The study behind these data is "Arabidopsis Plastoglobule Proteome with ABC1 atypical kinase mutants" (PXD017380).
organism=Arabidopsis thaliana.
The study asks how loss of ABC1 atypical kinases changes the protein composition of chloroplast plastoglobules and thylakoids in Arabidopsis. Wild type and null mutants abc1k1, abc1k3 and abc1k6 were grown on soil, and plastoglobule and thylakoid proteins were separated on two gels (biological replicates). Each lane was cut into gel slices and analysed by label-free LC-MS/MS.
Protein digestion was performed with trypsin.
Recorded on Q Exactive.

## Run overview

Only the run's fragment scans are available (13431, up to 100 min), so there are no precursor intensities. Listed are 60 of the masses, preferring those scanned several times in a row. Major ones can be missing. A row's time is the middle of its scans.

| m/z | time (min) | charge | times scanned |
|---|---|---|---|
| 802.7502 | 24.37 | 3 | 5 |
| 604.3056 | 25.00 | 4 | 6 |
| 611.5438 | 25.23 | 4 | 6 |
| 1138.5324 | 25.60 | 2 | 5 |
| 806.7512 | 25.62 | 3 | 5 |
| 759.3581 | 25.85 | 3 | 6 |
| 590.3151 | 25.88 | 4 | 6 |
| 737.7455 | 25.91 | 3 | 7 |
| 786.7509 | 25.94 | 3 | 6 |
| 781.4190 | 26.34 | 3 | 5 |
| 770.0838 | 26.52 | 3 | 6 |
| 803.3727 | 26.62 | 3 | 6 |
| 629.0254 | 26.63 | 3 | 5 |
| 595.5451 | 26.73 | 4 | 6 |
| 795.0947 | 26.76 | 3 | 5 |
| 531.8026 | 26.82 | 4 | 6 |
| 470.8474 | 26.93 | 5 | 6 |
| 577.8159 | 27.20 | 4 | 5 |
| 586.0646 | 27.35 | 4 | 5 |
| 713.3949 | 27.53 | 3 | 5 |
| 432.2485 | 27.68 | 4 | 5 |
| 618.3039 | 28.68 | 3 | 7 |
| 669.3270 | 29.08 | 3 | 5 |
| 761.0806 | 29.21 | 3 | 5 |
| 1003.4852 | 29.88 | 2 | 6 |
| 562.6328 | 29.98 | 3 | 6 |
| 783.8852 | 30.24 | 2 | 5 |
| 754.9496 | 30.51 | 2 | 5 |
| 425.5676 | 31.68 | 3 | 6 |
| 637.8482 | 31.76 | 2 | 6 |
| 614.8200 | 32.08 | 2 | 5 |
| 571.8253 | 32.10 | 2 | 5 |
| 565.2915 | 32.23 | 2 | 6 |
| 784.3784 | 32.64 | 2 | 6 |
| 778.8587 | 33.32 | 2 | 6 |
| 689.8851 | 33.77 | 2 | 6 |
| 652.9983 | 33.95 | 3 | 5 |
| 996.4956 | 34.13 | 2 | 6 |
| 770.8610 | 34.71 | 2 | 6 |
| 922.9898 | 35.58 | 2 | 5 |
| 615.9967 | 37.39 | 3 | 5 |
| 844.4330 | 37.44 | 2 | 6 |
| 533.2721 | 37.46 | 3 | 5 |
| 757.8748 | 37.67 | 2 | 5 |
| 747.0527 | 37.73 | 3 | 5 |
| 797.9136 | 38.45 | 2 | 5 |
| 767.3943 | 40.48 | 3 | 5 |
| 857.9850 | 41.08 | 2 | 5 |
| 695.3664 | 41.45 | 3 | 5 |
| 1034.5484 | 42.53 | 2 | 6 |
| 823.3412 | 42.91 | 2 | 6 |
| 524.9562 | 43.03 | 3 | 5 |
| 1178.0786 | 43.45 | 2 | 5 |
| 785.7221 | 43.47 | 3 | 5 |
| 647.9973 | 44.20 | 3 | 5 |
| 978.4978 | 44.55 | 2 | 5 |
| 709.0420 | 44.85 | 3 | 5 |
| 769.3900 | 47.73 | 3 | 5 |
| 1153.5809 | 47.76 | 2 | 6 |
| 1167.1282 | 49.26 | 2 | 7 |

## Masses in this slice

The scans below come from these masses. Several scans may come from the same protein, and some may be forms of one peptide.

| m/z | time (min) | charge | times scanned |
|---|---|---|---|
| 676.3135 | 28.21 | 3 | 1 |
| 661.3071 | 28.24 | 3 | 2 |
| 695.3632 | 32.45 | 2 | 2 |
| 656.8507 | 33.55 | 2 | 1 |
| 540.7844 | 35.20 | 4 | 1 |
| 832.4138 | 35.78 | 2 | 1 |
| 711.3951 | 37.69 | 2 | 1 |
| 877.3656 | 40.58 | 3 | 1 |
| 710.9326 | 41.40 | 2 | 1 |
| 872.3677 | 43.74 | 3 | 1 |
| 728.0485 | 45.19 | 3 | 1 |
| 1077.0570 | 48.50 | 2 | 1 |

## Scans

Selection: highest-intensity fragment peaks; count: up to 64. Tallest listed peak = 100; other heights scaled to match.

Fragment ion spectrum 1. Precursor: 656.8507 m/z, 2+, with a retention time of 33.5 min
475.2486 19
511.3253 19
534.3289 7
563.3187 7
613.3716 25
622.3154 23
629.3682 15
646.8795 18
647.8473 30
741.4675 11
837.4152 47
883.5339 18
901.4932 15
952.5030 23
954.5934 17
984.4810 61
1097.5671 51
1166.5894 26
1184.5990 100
Sequences that fit:
- KSLFSQFNVDK (99%)
From: 2,3-bisphosphoglycerate-independent phosphoglycerate mutase (At3g53470, F4JAF4)
Identified fragments:
475.2486 19 y4
511.3253 19 n/a
534.3289 7 n/a
563.3187 7 b5
613.3716 25 n/a
622.3154 23 y5
629.3682 15 n/a
646.8795 18 n/a
647.8473 30 parent-H2O^2+
741.4675 11 n/a
837.4152 47 y7
883.5339 18 n/a
901.4932 15 n/a
952.5030 23 b8
954.5934 17 n/a
984.4810 61 y8
1097.5671 51 y9
1166.5894 26 b10
1184.5990 100 y10

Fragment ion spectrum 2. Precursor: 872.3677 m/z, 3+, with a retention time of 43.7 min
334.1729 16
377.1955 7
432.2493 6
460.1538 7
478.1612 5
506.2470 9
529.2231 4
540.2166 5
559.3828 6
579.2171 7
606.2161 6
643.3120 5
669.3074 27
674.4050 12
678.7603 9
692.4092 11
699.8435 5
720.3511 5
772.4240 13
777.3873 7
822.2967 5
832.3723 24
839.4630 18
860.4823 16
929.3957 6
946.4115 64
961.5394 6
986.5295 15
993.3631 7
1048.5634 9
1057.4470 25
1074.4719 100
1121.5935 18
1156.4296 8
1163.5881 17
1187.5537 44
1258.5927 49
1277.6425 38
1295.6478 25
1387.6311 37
Sequences that fit:
- DGM[+15.9949]SAQSEGNYAEALQNYYEAMR isolated at M+1 (99%)
From: Photosystem I assembly protein Ycf3 (ycf3, P61843)
Identified fragments:
334.1729 16 n/a
377.1955 7 y3
432.2493 6 n/a
460.1538 7 b5-H2O
478.1612 5 b5
506.2470 9 y4
529.2231 4 y8-NH3^2+
540.2166 5 n/a
559.3828 6 n/a
579.2171 7 n/a
606.2161 6 b6
643.3120 5 n/a
669.3074 27 y5
674.4050 12 n/a
678.7603 9 n/a
692.4092 11 n/a
699.8435 5 n/a
720.3511 5 n/a
772.4240 13 n/a
777.3873 7 n/a
822.2967 5 b8
832.3723 24 y6
839.4630 18 n/a
860.4823 16 n/a
929.3957 6 y7-NH3
946.4115 64 y7
961.5394 6 n/a
986.5295 15 n/a
993.3631 7 b10
1048.5634 9 n/a
1057.4470 25 y8-NH3
1074.4719 100 y8
1121.5935 18 n/a
1156.4296 8 b11
1163.5881 17 n/a
1187.5537 44 y9
1258.5927 49 y10
1277.6425 38 n/a
1295.6478 25 n/a
1387.6311 37 y11

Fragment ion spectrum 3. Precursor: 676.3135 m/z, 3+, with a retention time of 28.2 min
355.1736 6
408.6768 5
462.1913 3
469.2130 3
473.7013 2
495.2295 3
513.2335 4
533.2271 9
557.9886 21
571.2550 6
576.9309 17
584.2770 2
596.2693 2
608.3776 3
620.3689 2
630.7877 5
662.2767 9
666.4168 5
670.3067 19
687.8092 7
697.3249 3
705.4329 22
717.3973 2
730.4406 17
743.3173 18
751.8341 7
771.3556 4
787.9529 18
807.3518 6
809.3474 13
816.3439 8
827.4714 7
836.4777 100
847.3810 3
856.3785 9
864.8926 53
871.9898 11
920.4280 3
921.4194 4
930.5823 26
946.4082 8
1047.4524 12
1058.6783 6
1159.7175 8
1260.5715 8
Sequences that fit:
- QGLPEQNGK[+27.9949]THFEAGDDR (85%)
- anything else (15%)
From: Photosystem I reaction center subunit V, chloroplastic (PSAG, Q9S7N7)
Identified fragments:
355.1736 6 n/a
408.6768 5 n/a
462.1913 3 y4
469.2130 3 n/a
473.7013 2 y8^2+
495.2295 3 n/a
513.2335 4 n/a
533.2271 9 y5
557.9886 21 n/a
571.2550 6 n/a
576.9309 17 n/a
584.2770 2 n/a
596.2693 2 n/a
608.3776 3 n/a
620.3689 2 n/a
630.7877 5 y11^2+
662.2767 9 y6
666.4168 5 n/a
670.3067 19 parent-H2O^3+
687.8092 7 y12^2+
697.3249 3 n/a
705.4329 22 n/a
717.3973 2 n/a
730.4406 17 n/a
743.3173 18 y13-NH3^2+
751.8341 7 y13^2+
771.3556 4 n/a
787.9529 18 n/a
807.3518 6 b8-NH3
809.3474 13 y7
816.3439 8 y14^2+
827.4714 7 n/a
836.4777 100 n/a
847.3810 3 n/a
856.3785 9 y15-NH3^2+
864.8926 53 y15^2+
871.9898 11 n/a
920.4280 3 n/a
921.4194 4 y16^2+
930.5823 26 n/a
946.4082 8 y8
1047.4524 12 y9
1058.6783 6 n/a
1159.7175 8 n/a
1260.5715 8 y11

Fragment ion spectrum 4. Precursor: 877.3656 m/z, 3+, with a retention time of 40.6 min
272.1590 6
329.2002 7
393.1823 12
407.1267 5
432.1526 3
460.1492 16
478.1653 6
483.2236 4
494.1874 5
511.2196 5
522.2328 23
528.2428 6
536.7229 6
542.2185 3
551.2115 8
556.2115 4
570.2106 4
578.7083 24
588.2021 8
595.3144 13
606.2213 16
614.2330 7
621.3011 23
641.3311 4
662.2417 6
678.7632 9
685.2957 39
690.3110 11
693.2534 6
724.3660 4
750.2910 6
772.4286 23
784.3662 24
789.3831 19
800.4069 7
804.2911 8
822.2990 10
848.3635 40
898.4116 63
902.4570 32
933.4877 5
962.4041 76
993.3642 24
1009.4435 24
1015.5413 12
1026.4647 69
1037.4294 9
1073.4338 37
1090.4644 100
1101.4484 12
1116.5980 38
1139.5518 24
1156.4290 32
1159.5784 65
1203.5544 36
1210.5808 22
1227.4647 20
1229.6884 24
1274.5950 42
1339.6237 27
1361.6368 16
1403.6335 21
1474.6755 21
Sequences that fit:
- DGM[+15.9949]SAQSEGNYAEALQNYYEAM[+15.9949]R (99%)
From: Photosystem I assembly protein Ycf3 (ycf3, P61843)
Identified fragments:
272.1590 6 n/a
329.2002 7 n/a
393.1823 12 n/a
407.1267 5 b4
432.1526 3 n/a
460.1492 16 b5-H2O
478.1653 6 b5
483.2236 4 n/a
494.1874 5 n/a
511.2196 5 n/a
522.2328 23 y4
528.2428 6 n/a
536.7229 6 n/a
542.2185 3 n/a
551.2115 8 n/a
556.2115 4 n/a
570.2106 4 n/a
578.7083 24 n/a
588.2021 8 n/a
595.3144 13 n/a
606.2213 16 b6
614.2330 7 n/a
621.3011 23 y5-CH4SO
641.3311 4 n/a
662.2417 6 n/a
678.7632 9 n/a
685.2957 39 y5
690.3110 11 n/a
693.2534 6 b7
724.3660 4 n/a
750.2910 6 n/a
772.4286 23 n/a
784.3662 24 y6-CH4SO
789.3831 19 n/a
800.4069 7 n/a
804.2911 8 b8-H2O
822.2990 10 b8
848.3635 40 y6
898.4116 63 y7-CH4SO
902.4570 32 n/a
933.4877 5 n/a
962.4041 76 y7
993.3642 24 b10
1009.4435 24 n/a
1015.5413 12 n/a
1026.4647 69 y8-CH4SO
1037.4294 9 n/a
1073.4338 37 y8-NH3
1090.4644 100 y8
1101.4484 12 n/a
1116.5980 38 n/a
1139.5518 24 y9-CH4SO
1156.4290 32 b11
1159.5784 65 n/a
1203.5544 36 y9
1210.5808 22 n/a
1227.4647 20 b12
1229.6884 24 n/a
1274.5950 42 y10
1339.6237 27 n/a
1361.6368 16 n/a
1403.6335 21 y11
1474.6755 21 y12

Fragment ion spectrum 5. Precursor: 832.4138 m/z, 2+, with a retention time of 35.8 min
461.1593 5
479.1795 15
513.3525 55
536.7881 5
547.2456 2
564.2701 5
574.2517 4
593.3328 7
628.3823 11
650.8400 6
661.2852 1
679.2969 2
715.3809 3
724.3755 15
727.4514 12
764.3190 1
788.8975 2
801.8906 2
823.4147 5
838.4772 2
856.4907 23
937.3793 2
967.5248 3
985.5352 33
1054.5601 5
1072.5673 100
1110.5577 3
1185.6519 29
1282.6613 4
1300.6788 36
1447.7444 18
Sequences that fit:
- SEFDLSEEVDPIKR (99%)
From: 2,3-bisphosphoglycerate-independent phosphoglycerate mutase (At3g53470, F4JAF4)
Identified fragments:
461.1593 5 n/a
479.1795 15 b4
513.3525 55 y4
536.7881 5 y9^2+
547.2456 2 n/a
564.2701 5 n/a
574.2517 4 b5-H2O
593.3328 7 y10^2+
628.3823 11 y5
650.8400 6 y11^2+
661.2852 1 b6-H2O
679.2969 2 b6
715.3809 3 n/a
724.3755 15 y12^2+
727.4514 12 y6
764.3190 1 n/a
788.8975 2 y13^2+
801.8906 2 n/a
823.4147 5 parent-H2O^2+
838.4772 2 y7-H2O
856.4907 23 y7
937.3793 2 b8
967.5248 3 y8-H2O
985.5352 33 y8
1054.5601 5 y9-H2O
1072.5673 100 y9
1110.5577 3 n/a
1185.6519 29 y10
1282.6613 4 y11-H2O
1300.6788 36 y11
1447.7444 18 y12

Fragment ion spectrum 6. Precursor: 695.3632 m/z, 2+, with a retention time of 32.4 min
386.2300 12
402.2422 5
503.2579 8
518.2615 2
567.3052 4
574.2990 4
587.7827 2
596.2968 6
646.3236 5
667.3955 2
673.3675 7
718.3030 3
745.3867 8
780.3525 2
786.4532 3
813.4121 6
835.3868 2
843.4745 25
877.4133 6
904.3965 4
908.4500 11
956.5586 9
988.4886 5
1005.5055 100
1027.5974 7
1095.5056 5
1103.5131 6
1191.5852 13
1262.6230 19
Sequences that fit:
- SAGM[+15.9949]AIGIVGDAGVR (99%)
From: V-type proton ATPase subunit c2 (VHA-c2, P59228) (or a close relative)
Identified fragments:
386.2300 12 n/a
402.2422 5 n/a
503.2579 8 n/a
518.2615 2 n/a
567.3052 4 n/a
574.2990 4 y6
587.7827 2 n/a
596.2968 6 n/a
646.3236 5 n/a
667.3955 2 n/a
673.3675 7 y7
718.3030 3 n/a
745.3867 8 n/a
780.3525 2 n/a
786.4532 3 y8
813.4121 6 n/a
835.3868 2 n/a
843.4745 25 y9
877.4133 6 n/a
904.3965 4 n/a
908.4500 11 n/a
956.5586 9 y10
988.4886 5 b11
1005.5055 100 n/a
1027.5974 7 y11
1095.5056 5 n/a
1103.5131 6 n/a
1191.5852 13 n/a
1262.6230 19 n/a

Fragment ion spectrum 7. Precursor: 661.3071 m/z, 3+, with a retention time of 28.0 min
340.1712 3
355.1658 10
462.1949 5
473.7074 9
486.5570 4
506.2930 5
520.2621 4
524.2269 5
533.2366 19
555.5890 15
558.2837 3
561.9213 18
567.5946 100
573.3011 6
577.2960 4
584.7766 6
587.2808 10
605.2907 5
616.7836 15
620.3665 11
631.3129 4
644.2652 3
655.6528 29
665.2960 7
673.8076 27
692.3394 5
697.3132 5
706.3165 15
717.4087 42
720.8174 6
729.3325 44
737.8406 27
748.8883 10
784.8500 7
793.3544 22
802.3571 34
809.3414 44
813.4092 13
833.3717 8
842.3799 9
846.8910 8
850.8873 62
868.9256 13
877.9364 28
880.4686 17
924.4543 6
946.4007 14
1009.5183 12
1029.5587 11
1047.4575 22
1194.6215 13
Against scan 3, the neutral mass is about 45.02 Da lighter. Recurring here: scan 3's y4, y5, y7, y8, y8^2+ and y9.
Sequences that fit:
- [-17.0265]-QGLPEQNGKTHFEAGDDR (99%)
From: Photosystem I reaction center subunit V, chloroplastic (PSAG, Q9S7N7)
Identified fragments:
340.1712 3 n/a
355.1658 10 n/a
462.1949 5 y4
473.7074 9 y8^2+
486.5570 4 n/a
506.2930 5 n/a
520.2621 4 n/a
524.2269 5 y9^2+
533.2366 19 y5
555.5890 15 n/a
558.2837 3 n/a
561.9213 18 n/a
567.5946 100 y15^3+
573.3011 6 n/a
577.2960 4 n/a
584.7766 6 n/a
587.2808 10 b11^2+
605.2907 5 y16^3+
616.7836 15 y11^2+
620.3665 11 n/a
631.3129 4 n/a
644.2652 3 y6-H2O
655.6528 29 n/a
665.2960 7 y12-NH3^2+
673.8076 27 y12^2+
692.3394 5 n/a
697.3132 5 n/a
706.3165 15 n/a
717.4087 42 n/a
720.8174 6 n/a
729.3325 44 y13-NH3^2+
737.8406 27 y13^2+
748.8883 10 n/a
784.8500 7 n/a
793.3544 22 y14-H2O^2+
802.3571 34 y14^2+
809.3414 44 y7
813.4092 13 n/a
833.3717 8 n/a
842.3799 9 y15-NH3^2+
846.8910 8 b16^2+
850.8873 62 y15^2+
868.9256 13 n/a
877.9364 28 n/a
880.4686 17 n/a
924.4543 6 n/a
946.4007 14 y8
1009.5183 12 n/a
1029.5587 11 n/a
1047.4575 22 y9
1194.6215 13 n/a

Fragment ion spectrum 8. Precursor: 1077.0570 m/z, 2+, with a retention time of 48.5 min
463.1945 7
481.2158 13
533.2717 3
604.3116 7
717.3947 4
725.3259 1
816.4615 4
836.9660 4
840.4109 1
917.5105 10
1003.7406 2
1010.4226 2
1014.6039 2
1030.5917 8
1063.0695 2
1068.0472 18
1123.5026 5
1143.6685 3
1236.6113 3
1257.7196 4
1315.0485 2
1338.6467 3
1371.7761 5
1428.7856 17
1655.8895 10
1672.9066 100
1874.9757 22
Sequences that fit:
- [+27.9949]-HLSDPFGNNLLTVIAGTAER (85%)
- anything else (15%)
From: Chlorophyll a-b binding protein CP26, chloroplastic (LHCB5, Q9XF89)
Identified fragments:
463.1945 7 b4-H2O
481.2158 13 b4
533.2717 3 y5
604.3116 7 y6
717.3947 4 y7
725.3259 1 b6
816.4615 4 y8
836.9660 4 y16^2+
840.4109 1 n/a
917.5105 10 y9
1003.7406 2 n/a
1010.4226 2 b9
1014.6039 2 n/a
1030.5917 8 y10
1063.0695 2 n/a
1068.0472 18 parent-H2O^2+
1123.5026 5 b10
1143.6685 3 y11
1236.6113 3 b11
1257.7196 4 y12
1315.0485 2 n/a
1338.6467 3 n/a
1371.7761 5 y13
1428.7856 17 y14
1655.8895 10 y16-NH3
1672.9066 100 y16
1874.9757 22 y18

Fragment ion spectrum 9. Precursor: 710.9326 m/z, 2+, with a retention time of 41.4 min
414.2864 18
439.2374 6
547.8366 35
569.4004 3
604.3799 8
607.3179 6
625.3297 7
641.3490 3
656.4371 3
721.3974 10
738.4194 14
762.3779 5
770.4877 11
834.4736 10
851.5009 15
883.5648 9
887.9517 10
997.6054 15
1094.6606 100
Sequences that fit:
- GGVLPNINSVLLPK (99%)
From: Probable histone H2A.7 (At5g59870, Q9FJE8)
Identified fragments:
414.2864 18 n/a
439.2374 6 n/a
547.8366 35 y10^2+
569.4004 3 y5
604.3799 8 y11^2+
607.3179 6 n/a
625.3297 7 internal-PNINSV
641.3490 3 n/a
656.4371 3 y6
721.3974 10 n/a
738.4194 14 n/a
762.3779 5 n/a
770.4877 11 y7
834.4736 10 n/a
851.5009 15 n/a
883.5648 9 y8
887.9517 10 n/a
997.6054 15 y9
1094.6606 100 y10

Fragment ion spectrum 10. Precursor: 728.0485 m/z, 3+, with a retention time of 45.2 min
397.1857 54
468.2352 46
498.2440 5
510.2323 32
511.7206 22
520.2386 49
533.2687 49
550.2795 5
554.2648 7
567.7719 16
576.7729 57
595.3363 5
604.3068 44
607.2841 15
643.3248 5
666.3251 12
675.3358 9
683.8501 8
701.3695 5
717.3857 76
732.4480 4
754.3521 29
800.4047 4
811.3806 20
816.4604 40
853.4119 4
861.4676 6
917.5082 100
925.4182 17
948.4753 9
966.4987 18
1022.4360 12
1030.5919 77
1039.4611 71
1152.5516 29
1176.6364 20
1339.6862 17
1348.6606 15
Against scan 8, this peptide measures about 29.02 Da heavier. Shared peaks include scan 8's y5, y6, y7, y8, y9 and y10. Moved by the same mass: that scan's b4 to 510.2323, b6 to 754.3521, b9 to 1039.4611, b10 to 1152.5516.
Sequences that fit:
- H[+57.0215]LSDPFGNNLLTVIAGTAER (60%)
- HLSD[+57.0215]PFGNNLLTVIAGTAER (5%)
- [+57.0215]-HLSDPFGNNLLTVIAGTAER (5%)
- anything else (30%)
From: Chlorophyll a-b binding protein CP26, chloroplastic (LHCB5, Q9XF89), if the peptide is right
Identified fragments under the best match:
397.1857 54 b7-H2O^2+
468.2352 46 n/a
498.2440 5 n/a
510.2323 32 b4
511.7206 22 b9-NH3^2+
520.2386 49 b9^2+
533.2687 49 y5
550.2795 5 n/a
554.2648 7 n/a
567.7719 16 b10-H2O^2+
576.7729 57 b10^2+
595.3363 5 n/a
604.3068 44 y6
607.2841 15 b5
643.3248 5 internal-PFGNNL
666.3251 12 n/a
675.3358 9 b12-NH3^2+
683.8501 8 b12^2+
701.3695 5 n/a
717.3857 76 y7
732.4480 4 n/a
754.3521 29 b6
800.4047 4 n/a
811.3806 20 b7
816.4604 40 y8
853.4119 4 n/a
861.4676 6 n/a
917.5082 100 y9
925.4182 17 b8
948.4753 9 n/a
966.4987 18 n/a
1022.4360 12 b9-NH3
1030.5919 77 y10
1039.4611 71 b9
1152.5516 29 b10
1176.6364 20 n/a
1339.6862 17 n/a
1348.6606 15 b12-H2O

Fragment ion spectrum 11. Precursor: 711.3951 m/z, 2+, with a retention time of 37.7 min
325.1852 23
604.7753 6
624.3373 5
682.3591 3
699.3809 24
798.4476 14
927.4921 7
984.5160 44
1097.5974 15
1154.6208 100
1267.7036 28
Sequences that fit:
- VAPGIETYM[+15.9949]ILAK (90%)
From: Pentatricopeptide repeat-containing protein At3g60960, mitochondrial (At3g60960, Q9LEX6)
Identified fragments:
325.1852 23 b4
604.7753 6 n/a
624.3373 5 n/a
682.3591 3 n/a
699.3809 24 n/a
798.4476 14 n/a
927.4921 7 n/a
984.5160 44 y8
1097.5974 15 y9
1154.6208 100 y10
1267.7036 28 n/a

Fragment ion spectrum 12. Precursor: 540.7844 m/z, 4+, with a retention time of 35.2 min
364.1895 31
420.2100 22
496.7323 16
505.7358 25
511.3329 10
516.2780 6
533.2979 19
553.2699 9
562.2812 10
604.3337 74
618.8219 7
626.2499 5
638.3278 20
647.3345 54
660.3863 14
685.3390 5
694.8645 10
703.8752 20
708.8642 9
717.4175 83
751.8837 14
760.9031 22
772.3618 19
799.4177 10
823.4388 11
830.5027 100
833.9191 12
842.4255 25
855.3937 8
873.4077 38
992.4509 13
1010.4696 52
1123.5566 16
Sequences that fit:
- SYILYNIGLIHTSNGEHTK (99%)
From: Photosystem I assembly protein Ycf3 (ycf3, P61843)
Identified fragments:
364.1895 31 b3
420.2100 22 n/a
496.7323 16 y9-H2O^2+
505.7358 25 y9^2+
511.3329 10 n/a
516.2780 6 n/a
533.2979 19 n/a
553.2699 9 y5-H2O
562.2812 10 y10^2+
604.3337 74 n/a
618.8219 7 y11^2+
626.2499 5 n/a
638.3278 20 b17^3+
647.3345 54 y12^2+
660.3863 14 n/a
685.3390 5 y6
694.8645 10 y13-H2O^2+
703.8752 20 y13^2+
708.8642 9 n/a
717.4175 83 n/a
751.8837 14 y14-H2O^2+
760.9031 22 y14^2+
772.3618 19 y7
799.4177 10 n/a
823.4388 11 n/a
830.5027 100 n/a
833.9191 12 y15-NH3^2+
842.4255 25 y15^2+
855.3937 8 y8-H2O
873.4077 38 y8
992.4509 13 y9-H2O
1010.4696 52 y9
1123.5566 16 y10

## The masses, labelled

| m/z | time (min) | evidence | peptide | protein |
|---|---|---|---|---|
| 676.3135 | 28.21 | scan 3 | QGLPEQNGK[+27.9949]THFEAGDDR | PSAG |
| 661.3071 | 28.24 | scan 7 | [-17.0265]-QGLPEQNGKTHFEAGDDR | PSAG |
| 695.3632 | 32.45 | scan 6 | SAGM[+15.9949]AIGIVGDAGVR | VHA-c2 (or a close relative) |
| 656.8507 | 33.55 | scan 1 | KSLFSQFNVDK | 2,3-bisphosphoglycerate-independent phosphoglycerate mutase (F4JAF4) |
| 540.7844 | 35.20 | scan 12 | SYILYNIGLIHTSNGEHTK | ycf3 |
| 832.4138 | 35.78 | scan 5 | SEFDLSEEVDPIKR | 2,3-bisphosphoglycerate-independent phosphoglycerate mutase (F4JAF4) |
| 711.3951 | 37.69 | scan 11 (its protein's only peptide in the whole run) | VAPGIETYM[+15.9949]ILAK | At3g60960 (rests on one peptide) |
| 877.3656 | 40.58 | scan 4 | DGM[+15.9949]SAQSEGNYAEALQNYYEAM[+15.9949]R | ycf3 |
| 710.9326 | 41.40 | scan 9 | GGVLPNINSVLLPK | At5g59870 |
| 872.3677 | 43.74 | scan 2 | DGM[+15.9949]SAQSEGNYAEALQNYYEAMR isolated at M+1 | ycf3 |
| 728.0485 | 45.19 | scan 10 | H[+57.0215]LSDPFGNNLLTVIAGTAER (uncertain) | LHCB5, if the peptide is right |
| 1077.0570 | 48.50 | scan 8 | [+27.9949]-HLSDPFGNNLLTVIAGTAER | LHCB5 |

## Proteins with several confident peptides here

- Scans 1 and 5: 2 peptides of 2,3-bisphosphoglycerate-independent phosphoglycerate mutase (At3g53470, F4JAF4). These scans cover residues 68-78 and 87-100 of its 136 residues.
- Scans 2, 4 and 12: 2 peptides of Photosystem I assembly protein Ycf3 (ycf3, P61843). These scans cover residues 41-63 and 72-90 of its 168 residues.